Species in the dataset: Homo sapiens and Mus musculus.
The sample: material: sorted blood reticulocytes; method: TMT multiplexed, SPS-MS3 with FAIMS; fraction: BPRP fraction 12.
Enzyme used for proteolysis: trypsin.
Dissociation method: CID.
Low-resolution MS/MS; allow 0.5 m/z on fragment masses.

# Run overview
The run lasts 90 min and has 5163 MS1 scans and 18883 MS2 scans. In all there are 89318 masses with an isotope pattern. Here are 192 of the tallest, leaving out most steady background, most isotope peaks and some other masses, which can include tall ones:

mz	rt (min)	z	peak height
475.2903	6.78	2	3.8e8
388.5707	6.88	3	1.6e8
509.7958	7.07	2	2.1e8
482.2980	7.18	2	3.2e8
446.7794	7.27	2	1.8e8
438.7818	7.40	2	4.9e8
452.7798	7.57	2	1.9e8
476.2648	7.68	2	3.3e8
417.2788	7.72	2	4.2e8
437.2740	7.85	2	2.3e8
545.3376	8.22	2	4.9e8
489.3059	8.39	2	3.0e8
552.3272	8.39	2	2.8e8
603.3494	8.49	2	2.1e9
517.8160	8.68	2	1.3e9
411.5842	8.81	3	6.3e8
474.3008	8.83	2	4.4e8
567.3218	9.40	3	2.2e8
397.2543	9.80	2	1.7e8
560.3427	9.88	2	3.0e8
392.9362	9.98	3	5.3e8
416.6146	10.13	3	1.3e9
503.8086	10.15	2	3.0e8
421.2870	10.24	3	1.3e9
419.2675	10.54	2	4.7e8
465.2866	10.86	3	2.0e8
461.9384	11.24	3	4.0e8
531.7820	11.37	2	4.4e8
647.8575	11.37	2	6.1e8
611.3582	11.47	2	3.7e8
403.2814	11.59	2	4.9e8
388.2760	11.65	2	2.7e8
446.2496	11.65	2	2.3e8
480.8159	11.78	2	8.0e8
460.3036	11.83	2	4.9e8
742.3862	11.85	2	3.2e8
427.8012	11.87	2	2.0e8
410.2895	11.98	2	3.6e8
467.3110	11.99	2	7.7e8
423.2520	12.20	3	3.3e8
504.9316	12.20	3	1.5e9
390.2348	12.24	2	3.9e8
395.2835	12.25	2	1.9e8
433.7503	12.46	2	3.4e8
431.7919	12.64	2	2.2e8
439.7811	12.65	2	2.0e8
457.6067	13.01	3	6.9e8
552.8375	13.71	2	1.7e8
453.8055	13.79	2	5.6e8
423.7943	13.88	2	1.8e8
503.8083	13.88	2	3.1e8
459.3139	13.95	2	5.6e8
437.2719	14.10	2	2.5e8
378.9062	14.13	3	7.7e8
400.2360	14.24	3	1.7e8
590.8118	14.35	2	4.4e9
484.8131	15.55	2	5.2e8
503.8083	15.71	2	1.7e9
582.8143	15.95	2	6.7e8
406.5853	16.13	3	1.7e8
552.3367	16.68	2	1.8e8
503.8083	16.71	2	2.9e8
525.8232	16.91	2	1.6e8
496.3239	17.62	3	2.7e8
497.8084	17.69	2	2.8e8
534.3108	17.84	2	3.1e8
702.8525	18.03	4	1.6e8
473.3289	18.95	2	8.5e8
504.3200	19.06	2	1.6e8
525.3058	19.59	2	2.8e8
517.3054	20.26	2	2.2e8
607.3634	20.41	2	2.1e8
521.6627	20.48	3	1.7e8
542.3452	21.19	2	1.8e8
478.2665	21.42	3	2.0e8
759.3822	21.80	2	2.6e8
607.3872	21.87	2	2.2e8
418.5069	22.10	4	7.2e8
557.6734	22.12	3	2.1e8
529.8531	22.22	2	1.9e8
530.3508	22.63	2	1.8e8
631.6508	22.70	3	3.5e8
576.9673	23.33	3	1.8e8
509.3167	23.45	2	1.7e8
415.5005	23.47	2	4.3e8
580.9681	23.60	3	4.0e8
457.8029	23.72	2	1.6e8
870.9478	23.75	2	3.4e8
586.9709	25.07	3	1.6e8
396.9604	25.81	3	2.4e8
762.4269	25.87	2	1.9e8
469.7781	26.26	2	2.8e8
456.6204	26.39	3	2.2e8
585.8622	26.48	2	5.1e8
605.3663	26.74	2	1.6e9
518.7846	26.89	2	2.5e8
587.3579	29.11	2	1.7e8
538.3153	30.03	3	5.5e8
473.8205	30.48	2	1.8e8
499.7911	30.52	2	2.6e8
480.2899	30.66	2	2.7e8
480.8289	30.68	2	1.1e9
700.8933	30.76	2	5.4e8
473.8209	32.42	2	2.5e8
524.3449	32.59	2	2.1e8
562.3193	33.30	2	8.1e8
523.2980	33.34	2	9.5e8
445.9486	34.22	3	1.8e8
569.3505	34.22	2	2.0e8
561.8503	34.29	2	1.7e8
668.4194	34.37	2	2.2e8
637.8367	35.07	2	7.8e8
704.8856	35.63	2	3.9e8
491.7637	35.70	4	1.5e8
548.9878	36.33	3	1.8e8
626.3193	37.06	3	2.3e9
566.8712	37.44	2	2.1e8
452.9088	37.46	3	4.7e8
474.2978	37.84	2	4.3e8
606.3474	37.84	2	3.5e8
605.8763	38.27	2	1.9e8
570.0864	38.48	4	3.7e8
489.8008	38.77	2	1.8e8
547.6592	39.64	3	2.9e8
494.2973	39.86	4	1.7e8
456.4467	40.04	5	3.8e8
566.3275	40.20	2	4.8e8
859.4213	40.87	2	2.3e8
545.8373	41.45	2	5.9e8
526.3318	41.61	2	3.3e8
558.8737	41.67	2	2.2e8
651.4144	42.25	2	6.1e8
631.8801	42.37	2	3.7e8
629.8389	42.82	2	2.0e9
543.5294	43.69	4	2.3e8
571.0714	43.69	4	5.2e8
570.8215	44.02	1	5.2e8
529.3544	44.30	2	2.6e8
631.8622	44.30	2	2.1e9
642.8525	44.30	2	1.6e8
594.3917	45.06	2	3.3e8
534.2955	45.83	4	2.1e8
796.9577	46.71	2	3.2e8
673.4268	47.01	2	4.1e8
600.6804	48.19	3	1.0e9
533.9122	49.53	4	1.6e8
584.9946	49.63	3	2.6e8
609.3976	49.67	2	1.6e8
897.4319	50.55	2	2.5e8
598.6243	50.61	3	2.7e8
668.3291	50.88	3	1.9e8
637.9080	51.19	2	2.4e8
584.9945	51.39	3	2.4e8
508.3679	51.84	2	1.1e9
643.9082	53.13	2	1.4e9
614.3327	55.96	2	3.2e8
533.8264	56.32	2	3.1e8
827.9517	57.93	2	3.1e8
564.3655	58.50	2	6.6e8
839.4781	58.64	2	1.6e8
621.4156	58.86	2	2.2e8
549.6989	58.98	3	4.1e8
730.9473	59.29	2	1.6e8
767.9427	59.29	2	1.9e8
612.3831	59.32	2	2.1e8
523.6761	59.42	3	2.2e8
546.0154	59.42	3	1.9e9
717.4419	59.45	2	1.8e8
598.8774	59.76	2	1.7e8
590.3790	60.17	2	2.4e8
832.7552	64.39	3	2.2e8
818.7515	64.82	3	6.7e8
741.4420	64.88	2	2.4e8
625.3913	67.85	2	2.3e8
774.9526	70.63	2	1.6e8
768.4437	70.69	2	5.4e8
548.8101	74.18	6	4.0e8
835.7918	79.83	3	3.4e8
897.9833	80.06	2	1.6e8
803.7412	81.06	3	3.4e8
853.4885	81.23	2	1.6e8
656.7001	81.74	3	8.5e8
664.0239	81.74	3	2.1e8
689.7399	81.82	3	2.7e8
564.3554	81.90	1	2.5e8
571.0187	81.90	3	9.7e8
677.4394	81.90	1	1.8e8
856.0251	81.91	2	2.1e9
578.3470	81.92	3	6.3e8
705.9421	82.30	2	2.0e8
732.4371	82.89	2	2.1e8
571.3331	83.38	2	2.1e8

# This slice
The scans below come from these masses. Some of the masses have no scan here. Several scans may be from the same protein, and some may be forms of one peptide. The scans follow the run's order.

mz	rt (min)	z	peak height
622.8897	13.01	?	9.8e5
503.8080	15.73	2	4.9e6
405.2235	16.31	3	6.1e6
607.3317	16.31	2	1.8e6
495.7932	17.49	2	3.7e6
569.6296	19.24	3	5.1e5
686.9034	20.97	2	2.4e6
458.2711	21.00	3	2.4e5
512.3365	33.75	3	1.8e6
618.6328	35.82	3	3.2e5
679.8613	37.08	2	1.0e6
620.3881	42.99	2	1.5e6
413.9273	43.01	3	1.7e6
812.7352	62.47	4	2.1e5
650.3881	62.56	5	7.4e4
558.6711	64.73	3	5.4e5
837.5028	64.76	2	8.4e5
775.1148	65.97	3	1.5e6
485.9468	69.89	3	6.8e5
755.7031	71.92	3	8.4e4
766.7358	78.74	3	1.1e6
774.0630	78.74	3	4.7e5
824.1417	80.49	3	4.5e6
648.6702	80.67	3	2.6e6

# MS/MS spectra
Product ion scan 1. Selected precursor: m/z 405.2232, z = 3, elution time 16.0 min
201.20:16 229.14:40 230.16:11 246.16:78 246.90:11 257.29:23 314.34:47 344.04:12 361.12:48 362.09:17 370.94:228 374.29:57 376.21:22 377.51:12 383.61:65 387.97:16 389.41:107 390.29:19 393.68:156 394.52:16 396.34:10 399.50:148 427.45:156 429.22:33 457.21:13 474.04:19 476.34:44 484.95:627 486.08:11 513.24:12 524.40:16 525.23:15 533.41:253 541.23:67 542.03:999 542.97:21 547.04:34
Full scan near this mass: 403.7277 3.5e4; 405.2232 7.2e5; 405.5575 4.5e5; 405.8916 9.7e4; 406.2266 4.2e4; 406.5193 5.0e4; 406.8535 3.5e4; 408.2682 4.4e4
Putative IDs:
- MNDILNHK(+229.16) | firm
Marked peaks:
201.20 16 none
229.14 40 none
230.16 11 none
246.16 78 b2
246.90 11 none
257.29 23 y2^2
314.34 47 y3^2
344.04 12 none
361.12 48 b3
362.09 17 b3 13C
370.94 228 y4^2
374.29 57 none
376.21 22 y1
377.51 12 none
383.61 65 none
387.97 16 none
389.41 107 none
390.29 19 none
393.68 156 none
394.52 16 none
396.34 10 none
399.50 148 precursor-H2O^3
427.45 156 y5^2
429.22 33 none
457.21 13 none
474.04 19 none
476.34 44 none
484.95 627 y6^2
486.08 11 none
513.24 12 none
524.40 16 none
525.23 15 none
533.41 253 none
541.23 67 none
542.03 999 y7^2
542.97 21 none
547.04 34 none

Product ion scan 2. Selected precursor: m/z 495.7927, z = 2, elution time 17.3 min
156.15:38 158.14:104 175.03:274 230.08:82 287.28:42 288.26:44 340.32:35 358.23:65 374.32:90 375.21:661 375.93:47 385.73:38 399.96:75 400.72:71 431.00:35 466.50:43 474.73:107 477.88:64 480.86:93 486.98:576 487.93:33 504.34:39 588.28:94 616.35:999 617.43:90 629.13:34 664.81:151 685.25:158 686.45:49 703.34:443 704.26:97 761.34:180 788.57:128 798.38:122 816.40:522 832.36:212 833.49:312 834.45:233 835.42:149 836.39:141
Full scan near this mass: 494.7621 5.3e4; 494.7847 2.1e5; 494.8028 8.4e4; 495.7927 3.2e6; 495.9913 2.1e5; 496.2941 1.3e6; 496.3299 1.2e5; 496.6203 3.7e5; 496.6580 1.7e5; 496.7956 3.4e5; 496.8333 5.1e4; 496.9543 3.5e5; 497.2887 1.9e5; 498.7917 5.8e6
Putative IDs:
- (+229.16)-GSIESLR | firm
Marked peaks:
156.15 38 none
158.14 104 y1-NH3
175.03 274 y1
230.08 82 none
287.28 42 b1
288.26 44 y2
340.32 35 none
358.23 65 y3-NH3
374.32 90 b2
375.21 661 y3
375.93 47 none
385.73 38 none
399.96 75 none
400.72 71 none
431.00 35 none
466.50 43 none
474.73 107 none
477.88 64 none
480.86 93 none
486.98 576 precursor-H2O^2
487.93 33 none
504.34 39 y4
588.28 94 a4
616.35 999 b4
617.43 90 none
629.13 34 none
664.81 151 none
685.25 158 b5-H2O
686.45 49 b5-H2O 13C
703.34 443 b5
704.26 97 none
761.34 180 none
788.57 128 none
798.38 122 b6-H2O
816.40 522 b6
832.36 212 none
833.49 312 none
834.45 233 none
835.42 149 none
836.39 141 none

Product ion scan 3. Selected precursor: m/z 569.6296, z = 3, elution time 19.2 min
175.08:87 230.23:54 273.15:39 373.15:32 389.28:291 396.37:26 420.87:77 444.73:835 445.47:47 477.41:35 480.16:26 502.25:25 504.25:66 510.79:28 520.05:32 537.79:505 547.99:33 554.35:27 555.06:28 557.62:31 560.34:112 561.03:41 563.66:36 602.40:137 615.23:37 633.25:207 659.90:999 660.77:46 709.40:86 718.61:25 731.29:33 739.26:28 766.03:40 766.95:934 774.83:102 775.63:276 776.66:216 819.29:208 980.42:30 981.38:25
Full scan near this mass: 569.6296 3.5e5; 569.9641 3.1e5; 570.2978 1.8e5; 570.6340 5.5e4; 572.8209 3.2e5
Putative IDs:
- (+229.16)-K(+229.16)WDADEDVDR | firm
Marked peaks:
175.08 87 y1
230.23 54 none
273.15 39 y2-NH3
373.15 32 none
389.28 291 y3
396.37 26 none
420.87 77 none
444.73 835 b3^2
445.47 47 none
477.41 35 none
480.16 26 none
502.25 25 none
504.25 66 y4
510.79 28 none
520.05 32 none
537.79 505 b5^2
547.99 33 none
554.35 27 none
555.06 28 none
557.62 31 none
560.34 112 none
561.03 41 none
563.66 36 none
602.40 137 b6^2
615.23 37 y5-H2O
633.25 207 y5
659.90 999 b7^2
660.77 46 none
709.40 86 b8^2
718.61 25 none
731.29 33 y6-NH3
739.26 28 none
766.03 40 none
766.95 934 b9^2
774.83 102 none
775.63 276 none
776.66 216 none
819.29 208 y7
980.42 30 none
981.38 25 none

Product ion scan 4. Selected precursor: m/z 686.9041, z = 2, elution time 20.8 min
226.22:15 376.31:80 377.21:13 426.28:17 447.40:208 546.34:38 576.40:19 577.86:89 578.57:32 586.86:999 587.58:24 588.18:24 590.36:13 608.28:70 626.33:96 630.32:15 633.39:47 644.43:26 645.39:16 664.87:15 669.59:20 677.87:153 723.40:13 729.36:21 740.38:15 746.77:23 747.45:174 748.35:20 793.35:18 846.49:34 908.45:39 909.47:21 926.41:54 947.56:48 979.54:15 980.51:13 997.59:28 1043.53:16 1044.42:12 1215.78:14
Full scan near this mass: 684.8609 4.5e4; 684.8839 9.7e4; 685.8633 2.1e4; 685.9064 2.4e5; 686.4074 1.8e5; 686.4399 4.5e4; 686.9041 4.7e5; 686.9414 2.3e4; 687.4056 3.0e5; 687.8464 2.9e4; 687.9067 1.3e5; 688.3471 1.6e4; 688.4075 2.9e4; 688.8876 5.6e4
Putative IDs:
- LSPQTVNSVAK(+229.16) | firm
Marked peaks:
226.22 15 none
376.31 80 y1
377.21 13 y1 13C
426.28 17 none
447.40 208 y2
546.34 38 y3
576.40 19 none
577.86 89 y9-H2O^2
578.57 32 none
586.86 999 y9^2
587.58 24 none
588.18 24 none
590.36 13 none
608.28 70 b6-H2O
626.33 96 b6
630.32 15 none
633.39 47 y4
644.43 26 none
645.39 16 none
664.87 15 none
669.59 20 none
677.87 153 precursor-H2O^2
723.40 13 b7-NH3
729.36 21 y5-H2O
740.38 15 b7
746.77 23 none
747.45 174 y5
748.35 20 y5 13C
793.35 18 none
846.49 34 y6
908.45 39 b9-H2O
909.47 21 none
926.41 54 b9
947.56 48 y7
979.54 15 b10-H2O
980.51 13 none
997.59 28 b10
1043.53 16 none
1044.42 12 none
1215.78 14 none

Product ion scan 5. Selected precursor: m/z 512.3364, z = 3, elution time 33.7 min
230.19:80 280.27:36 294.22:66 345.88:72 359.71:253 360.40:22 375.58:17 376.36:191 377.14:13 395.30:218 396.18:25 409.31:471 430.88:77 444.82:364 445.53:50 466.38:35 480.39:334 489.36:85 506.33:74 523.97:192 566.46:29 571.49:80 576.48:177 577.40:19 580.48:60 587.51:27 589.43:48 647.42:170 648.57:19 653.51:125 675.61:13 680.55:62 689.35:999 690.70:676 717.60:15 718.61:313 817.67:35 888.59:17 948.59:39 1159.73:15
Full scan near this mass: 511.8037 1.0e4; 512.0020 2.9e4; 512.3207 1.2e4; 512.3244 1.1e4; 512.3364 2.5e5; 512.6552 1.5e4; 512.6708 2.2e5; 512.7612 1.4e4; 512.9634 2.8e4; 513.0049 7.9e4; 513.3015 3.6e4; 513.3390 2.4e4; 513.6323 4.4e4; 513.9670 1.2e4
Putative IDs:
- (+229.16)-K(+229.16)MVAASIK(+229.16) | firm
Marked peaks:
230.19 80 none
280.27 36 none
294.22 66 b1^2
345.88 72 none
359.71 253 y5^2 or b2^2
360.40 22 none
375.58 17 none
376.36 191 y1
377.14 13 none
395.30 218 none
396.18 25 none
409.31 471 y6^2 or b3^2
430.88 77 none
444.82 364 b4^2
445.53 50 none
466.38 35 none
480.39 334 b5^2
489.36 85 y2
506.33 74 none
523.97 192 b6^2
566.46 29 none
571.49 80 b7-H2O^2
576.48 177 y3
577.40 19 y3 13C
580.48 60 b7^2
587.51 27 b1
589.43 48 none
647.42 170 y4
648.57 19 y4 13C
653.51 125 none
675.61 13 none
680.55 62 none
689.35 999 none
690.70 676 a2
717.60 15 none
718.61 313 y5 or b2
817.67 35 none
888.59 17 b4
948.59 39 y7
1159.73 15 b7

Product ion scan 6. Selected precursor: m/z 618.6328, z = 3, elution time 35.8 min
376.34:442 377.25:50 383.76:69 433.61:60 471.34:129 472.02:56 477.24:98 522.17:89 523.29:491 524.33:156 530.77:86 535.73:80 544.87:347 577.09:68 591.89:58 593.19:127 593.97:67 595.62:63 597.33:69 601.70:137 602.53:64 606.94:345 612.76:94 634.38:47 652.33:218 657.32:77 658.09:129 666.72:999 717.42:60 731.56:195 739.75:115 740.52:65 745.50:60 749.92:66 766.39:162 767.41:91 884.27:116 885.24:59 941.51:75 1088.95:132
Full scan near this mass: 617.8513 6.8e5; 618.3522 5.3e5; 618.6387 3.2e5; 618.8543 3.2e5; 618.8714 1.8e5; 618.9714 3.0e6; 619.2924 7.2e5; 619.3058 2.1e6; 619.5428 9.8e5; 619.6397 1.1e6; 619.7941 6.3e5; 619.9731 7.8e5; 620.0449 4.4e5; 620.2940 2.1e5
Putative IDs:
- (+229.16)-DM(+15.99)SGTM(+15.99)GFNEFK(+229.16) | firm
Marked peaks:
376.34 442 y1
377.25 50 y1 13C
383.76 69 y4^2
433.61 60 b6-H2O^2
471.34 129 b7^2
472.02 56 none
477.24 98 y6-NH3^2 or y6-H2O^2
522.17 89 none
523.29 491 y2
524.33 156 y2 13C
530.77 86 none
535.73 80 b8-H2O^2
544.87 347 b8^2
577.09 68 none
591.89 58 none
593.19 127 b9-H2O^2 or b9-NH3^2
593.97 67 none
595.62 63 none
597.33 69 none
601.70 137 b9^2
602.53 64 none
606.94 345 none
612.76 94 precursor-H2O^3
634.38 47 y3-H2O
652.33 218 y3
657.32 77 b10-H2O^2
658.09 129 none
666.72 999 b10^2
717.42 60 none
731.56 195 none
739.75 115 b11^2
740.52 65 none
745.50 60 none
749.92 66 none
766.39 162 y4
767.41 91 y4 13C
884.27 116 b6
885.24 59 b6 13C
941.51 75 b7
1088.95 132 none

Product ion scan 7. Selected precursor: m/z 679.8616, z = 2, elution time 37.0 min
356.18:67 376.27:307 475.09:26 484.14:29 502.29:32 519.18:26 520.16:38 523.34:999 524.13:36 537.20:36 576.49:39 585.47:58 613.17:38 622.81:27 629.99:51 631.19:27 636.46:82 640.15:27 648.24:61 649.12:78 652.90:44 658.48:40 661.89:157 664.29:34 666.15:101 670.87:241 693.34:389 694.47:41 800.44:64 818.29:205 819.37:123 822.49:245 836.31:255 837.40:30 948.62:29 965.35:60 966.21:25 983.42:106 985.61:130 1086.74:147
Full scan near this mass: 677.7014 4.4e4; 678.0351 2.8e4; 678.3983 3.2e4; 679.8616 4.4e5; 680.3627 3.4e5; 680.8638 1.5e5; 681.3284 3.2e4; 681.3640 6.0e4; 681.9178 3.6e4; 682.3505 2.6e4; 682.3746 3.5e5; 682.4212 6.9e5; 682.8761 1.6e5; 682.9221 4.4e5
Putative IDs:
- NGTTYEGIFK(+229.16) | firm
Marked peaks:
356.18 67 b4-H2O
376.27 307 y1
475.09 26 none
484.14 29 none
502.29 32 none
519.18 26 b5-H2O
520.16 38 b5-NH3
523.34 999 y2
524.13 36 none
537.20 36 b5
576.49 39 none
585.47 58 none
613.17 38 none
622.81 27 y9^2
629.99 51 none
631.19 27 none
636.46 82 y3
640.15 27 none
648.24 61 b6-H2O
649.12 78 b6-NH3
652.90 44 none
658.48 40 none
661.89 157 none
664.29 34 none
666.15 101 b6
670.87 241 precursor-H2O^2
693.34 389 y4
694.47 41 y4 13C
800.44 64 none
818.29 205 b8-H2O
819.37 123 none
822.49 245 y5
836.31 255 b8
837.40 30 b8 13C
948.62 29 none
965.35 60 b9-H2O
966.21 25 b9-H2O 13C
983.42 106 b9
985.61 130 y6
1086.74 147 y7

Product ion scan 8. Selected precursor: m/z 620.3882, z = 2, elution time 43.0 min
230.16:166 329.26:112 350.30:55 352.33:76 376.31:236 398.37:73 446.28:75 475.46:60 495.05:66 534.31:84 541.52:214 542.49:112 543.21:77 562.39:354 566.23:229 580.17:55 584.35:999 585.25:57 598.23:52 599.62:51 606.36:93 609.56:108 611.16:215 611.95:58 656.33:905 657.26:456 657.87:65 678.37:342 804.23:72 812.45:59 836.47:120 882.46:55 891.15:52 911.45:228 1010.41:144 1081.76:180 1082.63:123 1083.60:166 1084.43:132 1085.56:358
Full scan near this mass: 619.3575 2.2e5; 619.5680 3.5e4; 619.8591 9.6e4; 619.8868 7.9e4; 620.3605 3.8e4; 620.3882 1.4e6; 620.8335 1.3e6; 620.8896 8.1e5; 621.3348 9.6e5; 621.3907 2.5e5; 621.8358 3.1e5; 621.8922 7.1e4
Putative IDs:
- (+229.16)-VVLDSVK(+229.16) with a sodium ion in place of a proton (+21.982 Da) (unlocalised) | good
Marked peaks:
230.16 166 none
329.26 112 b1
350.30 55 y4^2
352.33 76 none
376.31 236 y1
398.37 73 none
446.28 75 none
475.46 60 y2
495.05 66 none
534.31 84 none
541.52 214 b3
542.49 112 none
543.21 77 none
562.39 354 y3
566.23 229 none
580.17 55 none
584.35 999 none
585.25 57 none
598.23 52 none
599.62 51 none
606.36 93 none
609.56 108 none
611.16 215 precursor-H2O^2
611.95 58 none
656.33 905 none
657.26 456 none
657.87 65 none
678.37 342 b4
804.23 72 none
812.45 59 y5
836.47 120 none
882.46 55 none
891.15 52 none
911.45 228 y6
1010.41 144 none
1081.76 180 none
1082.63 123 none
1083.60 166 none
1084.43 132 none
1085.56 358 none

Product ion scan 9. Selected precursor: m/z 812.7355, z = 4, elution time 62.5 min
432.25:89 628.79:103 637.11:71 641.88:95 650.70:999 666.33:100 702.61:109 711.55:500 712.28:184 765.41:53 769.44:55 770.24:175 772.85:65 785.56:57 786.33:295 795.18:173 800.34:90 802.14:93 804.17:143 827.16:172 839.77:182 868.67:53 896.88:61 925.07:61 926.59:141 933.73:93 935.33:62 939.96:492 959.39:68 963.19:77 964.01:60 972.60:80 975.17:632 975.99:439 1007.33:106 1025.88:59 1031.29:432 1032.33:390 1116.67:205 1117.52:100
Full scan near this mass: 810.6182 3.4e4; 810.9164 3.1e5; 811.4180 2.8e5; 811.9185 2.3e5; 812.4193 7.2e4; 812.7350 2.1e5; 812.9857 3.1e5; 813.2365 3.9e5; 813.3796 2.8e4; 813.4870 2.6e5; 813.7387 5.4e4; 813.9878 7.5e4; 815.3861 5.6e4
Putative IDs:
- (+229.16)-MAPGALTAK(+229.16)PPLAPK(+229.16)PGTTVASGVTAR | good
Marked peaks:
432.25 89 b2
628.79 103 none
637.11 71 none
641.88 95 none
650.70 999 y18^3 or b9^2
666.33 100 none
702.61 109 none
711.55 500 b15^3
712.28 184 none
765.41 53 none
769.44 55 none
770.24 175 none
772.85 65 none
785.56 57 none
786.33 295 y14^2
795.18 173 none
800.34 90 none
802.14 93 none
804.17 143 b12^2
827.16 172 y21^3
839.77 182 b13^2
868.67 53 none
896.88 61 none
925.07 61 none
926.59 141 y17^2
933.73 93 none
935.33 62 none
939.96 492 y25^3
959.39 68 none
963.19 77 none
964.01 60 none
972.60 80 none
975.17 632 y18^2
975.99 439 none
1007.33 106 none
1025.88 59 none
1031.29 432 none
1032.33 390 none
1116.67 205 y12
1117.52 100 y12 13C

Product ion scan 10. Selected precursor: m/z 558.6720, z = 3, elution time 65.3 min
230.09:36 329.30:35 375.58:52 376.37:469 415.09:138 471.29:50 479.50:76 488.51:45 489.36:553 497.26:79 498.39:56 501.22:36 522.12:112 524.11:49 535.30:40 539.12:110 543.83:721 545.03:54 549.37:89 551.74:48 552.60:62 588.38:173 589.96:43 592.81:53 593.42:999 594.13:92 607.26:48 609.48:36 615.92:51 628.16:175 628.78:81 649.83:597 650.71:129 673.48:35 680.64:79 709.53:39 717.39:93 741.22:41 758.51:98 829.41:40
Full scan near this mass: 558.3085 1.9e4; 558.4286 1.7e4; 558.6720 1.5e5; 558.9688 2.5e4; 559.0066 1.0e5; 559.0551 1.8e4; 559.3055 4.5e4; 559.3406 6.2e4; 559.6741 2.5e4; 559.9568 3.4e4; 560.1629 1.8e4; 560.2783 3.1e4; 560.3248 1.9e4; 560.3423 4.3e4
Putative IDs:
- (+229.16)-IMGGVAAQEVLK(+229.16) | good
Marked peaks:
230.09 36 none
329.30 35 none
375.58 52 none
376.37 469 y1
415.09 138 b7^2
471.29 50 none
479.50 76 b8^2
488.51 45 none
489.36 553 y2
497.26 79 none
498.39 56 none
501.22 36 none
522.12 112 none
524.11 49 none
535.30 40 none
539.12 110 none
543.83 721 y8^2 or b9^2
545.03 54 none
549.37 89 none
551.74 48 none
552.60 62 none
588.38 173 y3 or b4
589.96 43 none
592.81 53 none
593.42 999 b10^2
594.13 92 none
607.26 48 none
609.48 36 none
615.92 51 none
628.16 175 none
628.78 81 none
649.83 597 b11^2
650.71 129 none
673.48 35 none
680.64 79 none
709.53 39 none
717.39 93 y4
741.22 41 none
758.51 98 b6
829.41 40 b7

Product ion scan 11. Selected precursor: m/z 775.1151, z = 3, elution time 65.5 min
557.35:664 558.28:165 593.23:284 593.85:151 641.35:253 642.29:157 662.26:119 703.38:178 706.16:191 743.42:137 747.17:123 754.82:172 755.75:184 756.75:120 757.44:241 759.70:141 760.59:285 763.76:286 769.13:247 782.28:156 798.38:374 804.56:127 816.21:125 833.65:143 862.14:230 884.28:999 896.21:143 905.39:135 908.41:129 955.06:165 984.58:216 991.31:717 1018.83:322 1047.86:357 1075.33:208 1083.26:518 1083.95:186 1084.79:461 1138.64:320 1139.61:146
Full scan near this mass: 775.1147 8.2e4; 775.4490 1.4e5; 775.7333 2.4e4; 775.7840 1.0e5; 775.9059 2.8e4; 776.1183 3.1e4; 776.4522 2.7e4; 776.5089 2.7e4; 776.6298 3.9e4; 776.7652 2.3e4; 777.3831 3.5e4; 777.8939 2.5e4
Putative IDs:
- (+229.16)-IVDTLGNSRPGAPLTSVQIR | firm
Marked peaks:
557.35 664 b3
558.28 165 b3 13C
593.23 284 none
593.85 151 none
641.35 253 none
642.29 157 none
662.26 119 none
703.38 178 y6
706.16 191 b12^2
743.42 137 none
747.17 123 none
754.82 172 b13^2
755.75 184 none
756.75 120 none
757.44 241 none
759.70 141 none
760.59 285 none
763.76 286 none
769.13 247 none
782.28 156 none
798.38 374 none
804.56 127 none
816.21 125 none
833.65 143 y16^2
862.14 230 none
884.28 999 y17^2
896.21 143 b16-H2O^2
905.39 135 b16^2
908.41 129 none
955.06 165 none
984.58 216 y9
991.31 717 y19^2
1018.83 322 b18^2
1047.86 357 none
1075.33 208 b19^2
1083.26 518 none
1083.95 186 none
1084.79 461 none
1138.64 320 y11
1139.61 146 y11 13C

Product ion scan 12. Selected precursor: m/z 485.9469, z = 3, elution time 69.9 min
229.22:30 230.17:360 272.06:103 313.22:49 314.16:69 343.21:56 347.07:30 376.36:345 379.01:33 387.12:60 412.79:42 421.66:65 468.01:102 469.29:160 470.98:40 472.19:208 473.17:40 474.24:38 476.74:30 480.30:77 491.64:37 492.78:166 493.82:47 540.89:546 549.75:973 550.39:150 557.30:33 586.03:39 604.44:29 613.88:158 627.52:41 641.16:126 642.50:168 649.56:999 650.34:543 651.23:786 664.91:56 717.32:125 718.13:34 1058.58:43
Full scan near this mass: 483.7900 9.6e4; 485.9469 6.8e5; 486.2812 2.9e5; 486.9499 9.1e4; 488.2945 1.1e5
Putative IDs:
- (+229.16)-LENLMLDK(+229.16) plus a sodium ion in place of a proton (+21.982 Da), site not determined | tentative
Marked peaks:
229.22 30 none
230.17 360 none
272.06 103 none
313.22 49 none
314.16 69 none
343.21 56 b1
347.07 30 none
376.36 345 y1
379.01 33 none
387.12 60 none
412.79 42 none
421.66 65 none
468.01 102 none
469.29 160 none
470.98 40 none
472.19 208 b2 or b6^2
473.17 40 none
474.24 38 none
476.74 30 none
480.30 77 none
491.64 37 none
492.78 166 y6^2
493.82 47 none
540.89 546 b7^2
549.75 973 none
550.39 150 none
557.30 33 y7^2
586.03 39 none
604.44 29 none
613.88 158 none
627.52 41 none
641.16 126 none
642.50 168 none
649.56 999 none
650.34 543 none
651.23 786 none
664.91 56 none
717.32 125 none
718.13 34 none
1058.58 43 none

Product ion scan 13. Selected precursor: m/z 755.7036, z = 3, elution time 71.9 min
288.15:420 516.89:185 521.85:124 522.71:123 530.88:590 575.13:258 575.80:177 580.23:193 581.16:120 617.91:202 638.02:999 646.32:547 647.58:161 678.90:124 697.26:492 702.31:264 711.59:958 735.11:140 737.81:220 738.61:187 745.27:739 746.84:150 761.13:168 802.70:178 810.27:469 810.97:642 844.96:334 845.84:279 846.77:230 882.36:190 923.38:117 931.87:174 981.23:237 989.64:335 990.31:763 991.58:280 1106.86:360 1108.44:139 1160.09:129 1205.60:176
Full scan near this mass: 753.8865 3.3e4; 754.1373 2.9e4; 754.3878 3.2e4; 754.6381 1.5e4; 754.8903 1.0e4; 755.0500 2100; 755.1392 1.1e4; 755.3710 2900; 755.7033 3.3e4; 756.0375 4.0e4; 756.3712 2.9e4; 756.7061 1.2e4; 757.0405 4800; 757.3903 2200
Putative IDs:
- (+229.16)-DDDSNFHVDFVVAATDLR | firm
Marked peaks:
288.15 420 y2
516.89 185 none
521.85 124 none
522.71 123 none
530.88 590 b7^2
575.13 258 b3 or y5
575.80 177 none
580.23 193 b8^2
581.16 120 none
617.91 202 none
638.02 999 b9^2
646.32 547 y6
647.58 161 none
678.90 124 none
697.26 492 none
702.31 264 b10-H2O^2
711.59 958 b10^2
735.11 140 none
737.81 220 none
738.61 187 none
745.27 739 y7 or y13^2
746.84 150 none
761.13 168 b11^2
802.70 178 y14^2
810.27 469 b12^2
810.97 642 none
844.96 334 none
845.84 279 none
846.77 230 none
882.36 190 none
923.38 117 b6
931.87 174 b15^2
981.23 237 none
989.64 335 b16^2
990.31 763 none
991.58 280 y9
1106.86 360 none
1108.44 139 none
1160.09 129 none
1205.60 176 y11

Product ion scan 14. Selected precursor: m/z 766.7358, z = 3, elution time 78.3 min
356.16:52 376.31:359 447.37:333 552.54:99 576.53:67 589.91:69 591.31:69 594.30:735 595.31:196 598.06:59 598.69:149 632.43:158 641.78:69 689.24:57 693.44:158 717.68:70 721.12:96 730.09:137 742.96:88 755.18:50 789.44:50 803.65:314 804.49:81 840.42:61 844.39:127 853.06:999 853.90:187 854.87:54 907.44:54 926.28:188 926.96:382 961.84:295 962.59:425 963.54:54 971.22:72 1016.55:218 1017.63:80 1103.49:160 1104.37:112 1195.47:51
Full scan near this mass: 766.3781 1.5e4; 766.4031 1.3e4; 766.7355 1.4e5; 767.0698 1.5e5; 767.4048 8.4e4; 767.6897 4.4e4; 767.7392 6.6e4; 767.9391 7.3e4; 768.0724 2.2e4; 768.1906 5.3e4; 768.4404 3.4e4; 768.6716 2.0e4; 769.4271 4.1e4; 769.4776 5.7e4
Putative IDs:
- (+229.16)-SEGEPSSLSPEEFVFAK(+229.16) | firm
Marked peaks:
356.16 52 none
376.31 359 y1
447.37 333 y2
552.54 99 b9^2
576.53 67 none
589.91 69 none
591.31 69 none
594.30 735 y3
595.31 196 y3 13C
598.06 59 none
598.69 149 y8^2
632.43 158 b4
641.78 69 y9^2
689.24 57 none
693.44 158 y4
717.68 70 none
721.12 96 b12-H2O^2
730.09 137 b12^2
742.96 88 none
755.18 50 none
789.44 50 none
803.65 314 b13^2
804.49 81 none
840.42 61 y5
844.39 127 b14-H2O^2 or b14-NH3^2
853.06 999 b14^2
853.90 187 none
854.87 54 none
907.44 54 none
926.28 188 none
926.96 382 none
961.84 295 b16^2
962.59 425 none
963.54 54 none
971.22 72 none
1016.55 218 b8
1017.63 80 b8 13C
1103.49 160 b9
1104.37 112 b9 13C
1195.47 51 none

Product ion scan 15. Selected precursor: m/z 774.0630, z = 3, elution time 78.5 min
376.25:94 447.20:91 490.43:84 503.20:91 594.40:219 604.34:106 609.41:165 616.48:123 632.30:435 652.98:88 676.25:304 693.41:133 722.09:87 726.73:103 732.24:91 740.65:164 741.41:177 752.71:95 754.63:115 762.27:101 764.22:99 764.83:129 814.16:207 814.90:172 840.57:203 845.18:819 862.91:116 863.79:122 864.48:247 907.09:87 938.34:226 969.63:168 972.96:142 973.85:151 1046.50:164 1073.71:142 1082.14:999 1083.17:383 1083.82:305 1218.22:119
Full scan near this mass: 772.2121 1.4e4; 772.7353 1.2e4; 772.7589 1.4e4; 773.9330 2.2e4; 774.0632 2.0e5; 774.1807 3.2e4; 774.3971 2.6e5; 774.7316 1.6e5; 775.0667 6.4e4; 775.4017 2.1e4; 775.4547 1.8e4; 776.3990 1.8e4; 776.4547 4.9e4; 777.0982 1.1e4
Compared with scan 14, the neutral mass is about 21.98 Da heavier. Shared peaks include that scan's b4, y1, y2, y3, y4 and y5. Moved by the same mass, divided by the ion's charge: that scan's b14^2 to 863.79, b16^2 to 972.96, y8^2 to 609.41, y9^2 to 652.98.
Putative IDs:
- (+229.16)-SEGEPSSLSPEEFVFAK(+229.16) plus a sodium ion in place of a proton (+21.982 Da), site not determined | good
Marked peaks:
376.25 94 y1
447.20 91 y2
490.43 84 none
503.20 91 b3
594.40 219 y3
604.34 106 a4
609.41 165 y8^2
616.48 123 none
632.30 435 b4
652.98 88 y9^2
676.25 304 b11^2
693.41 133 y4
722.09 87 none
726.73 103 none
732.24 91 none
740.65 164 none
741.41 177 none
752.71 95 none
754.63 115 none
762.27 101 none
764.22 99 none
764.83 129 none
814.16 207 none
814.90 172 none
840.57 203 y5
845.18 819 y13^2
862.91 116 none
863.79 122 b14^2
864.48 247 none
907.09 87 none
938.34 226 y15^2
969.63 168 y6
972.96 142 b16^2
973.85 151 none
1046.50 164 none
1073.71 142 none
1082.14 999 none
1083.17 383 none
1083.82 305 none
1218.22 119 none

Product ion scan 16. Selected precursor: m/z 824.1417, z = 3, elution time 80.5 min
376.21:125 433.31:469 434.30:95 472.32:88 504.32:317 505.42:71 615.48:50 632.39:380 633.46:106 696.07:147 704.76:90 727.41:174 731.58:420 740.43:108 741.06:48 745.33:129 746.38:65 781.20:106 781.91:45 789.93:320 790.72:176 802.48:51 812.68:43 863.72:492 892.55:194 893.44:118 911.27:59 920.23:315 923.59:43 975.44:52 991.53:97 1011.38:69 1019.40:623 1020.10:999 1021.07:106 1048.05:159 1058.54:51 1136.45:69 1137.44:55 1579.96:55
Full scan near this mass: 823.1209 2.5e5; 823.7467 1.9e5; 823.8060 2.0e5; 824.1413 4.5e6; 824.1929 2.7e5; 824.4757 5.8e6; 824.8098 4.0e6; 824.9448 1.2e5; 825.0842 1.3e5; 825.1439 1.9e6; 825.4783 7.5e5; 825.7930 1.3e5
Putative IDs:
- (+229.16)-LEPSAPVNVGNTAVFLQAGK(+229.16) | firm
Marked peaks:
376.21 125 y1
433.31 469 y2
434.30 95 y2 13C
472.32 88 b2
504.32 317 y3
505.42 71 y3 13C
615.48 50 y4-NH3
632.39 380 y4
633.46 106 y4 13C
696.07 147 b12-H2O^2
704.76 90 b12^2
727.41 174 b5
731.58 420 b13-H2O^2
740.43 108 b13^2
741.06 48 none
745.33 129 y5
746.38 65 y5 13C
781.20 106 b14-H2O^2
781.91 45 none
789.93 320 b14^2
790.72 176 none
802.48 51 none
812.68 43 none
863.72 492 b15^2
892.55 194 y6
893.44 118 y6 13C
911.27 59 b16-H2O^2
920.23 315 b16^2
923.59 43 b7
975.44 52 none
991.53 97 y7
1011.38 69 none
1019.40 623 b18^2
1020.10 999 none
1021.07 106 none
1048.05 159 b19^2
1058.54 51 none
1136.45 69 none
1137.44 55 none
1579.96 55 none

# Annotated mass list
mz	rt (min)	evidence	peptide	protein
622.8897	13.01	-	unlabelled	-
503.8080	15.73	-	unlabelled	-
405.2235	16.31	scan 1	MNDILNHK(+229.16)	Blmh
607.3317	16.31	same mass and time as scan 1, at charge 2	MNDILNHK(+229.16)	Blmh
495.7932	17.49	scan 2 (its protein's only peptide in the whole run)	(+229.16)-GSIESLR	Xpo4 (rests on one peptide)
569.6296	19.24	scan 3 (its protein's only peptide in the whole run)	(+229.16)-K(+229.16)WDADEDVDR	Gid4 (rests on one peptide)
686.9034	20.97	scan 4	LSPQTVNSVAK(+229.16)	Sri
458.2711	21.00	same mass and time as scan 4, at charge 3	LSPQTVNSVAK(+229.16)	Sri
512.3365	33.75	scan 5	(+229.16)-K(+229.16)MVAASIK(+229.16)	Blmh
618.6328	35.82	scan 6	(+229.16)-DM(+15.99)SGTM(+15.99)GFNEFK(+229.16)	Sri
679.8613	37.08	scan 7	NGTTYEGIFK(+229.16)	Atxn2l
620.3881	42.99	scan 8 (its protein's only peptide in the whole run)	(+229.16)-VVLDSVK(+229.16) + a sodium ion in place of a proton (+21.982 Da) (site open)	Tbca (or a close relative) (rests on one peptide)
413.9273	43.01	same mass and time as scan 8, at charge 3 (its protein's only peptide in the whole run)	(+229.16)-VVLDSVK(+229.16) and a sodium ion in place of a proton (+21.982 Da), position not fixed by the fragments	Tbca (or a close relative) (rests on one peptide)
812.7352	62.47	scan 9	(+229.16)-MAPGALTAK(+229.16)PPLAPK(+229.16)PGTTVASGVTAR	Tbc1d10b
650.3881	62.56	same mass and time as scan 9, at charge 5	(+229.16)-MAPGALTAK(+229.16)PPLAPK(+229.16)PGTTVASGVTAR	Tbc1d10b
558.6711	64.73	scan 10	(+229.16)-IMGGVAAQEVLK(+229.16)	Uba7
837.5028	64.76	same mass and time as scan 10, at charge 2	(+229.16)-IMGGVAAQEVLK(+229.16)	Uba7
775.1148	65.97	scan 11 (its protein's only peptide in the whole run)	(+229.16)-IVDTLGNSRPGAPLTSVQIR	Nedd1 (rests on one peptide)
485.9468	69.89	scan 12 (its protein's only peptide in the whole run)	(+229.16)-LENLMLDK(+229.16) with a sodium ion in place of a proton (+21.982 Da) (unlocalised) (only a guess)	Akt2 (or a close relative), if the peptide is right (rests on one peptide)
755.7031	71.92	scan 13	(+229.16)-DDDSNFHVDFVVAATDLR	Uba7
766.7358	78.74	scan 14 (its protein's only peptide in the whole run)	(+229.16)-SEGEPSSLSPEEFVFAK(+229.16)	Gins4 (rests on one peptide)
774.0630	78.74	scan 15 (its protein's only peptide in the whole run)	(+229.16)-SEGEPSSLSPEEFVFAK(+229.16) with a sodium ion in place of a proton (+21.982 Da) (unlocalised)	Gins4 (rests on one peptide)
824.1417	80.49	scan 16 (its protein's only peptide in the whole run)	(+229.16)-LEPSAPVNVGNTAVFLQAGK(+229.16)	Micall2 (rests on one peptide)
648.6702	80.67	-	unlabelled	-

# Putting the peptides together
- Scans 1 and 5: 2 peptides of Bleomycin hydrolase (Blmh, Q8R016). These scans cover residues 177-184 and 310-317 of its 455 residues.
- Scans 4 and 6: 2 peptides of Sorcin (Sri, Q6P069). These scans cover residues 85-96 and 136-146 of its 198 residues.
- Scans 10 and 13: 2 peptides of Ubiquitin-like modifier-activating enzyme 7 (Uba7, Q9DBK7). These scans cover residues 350-361 and 776-793 of its 977 residues.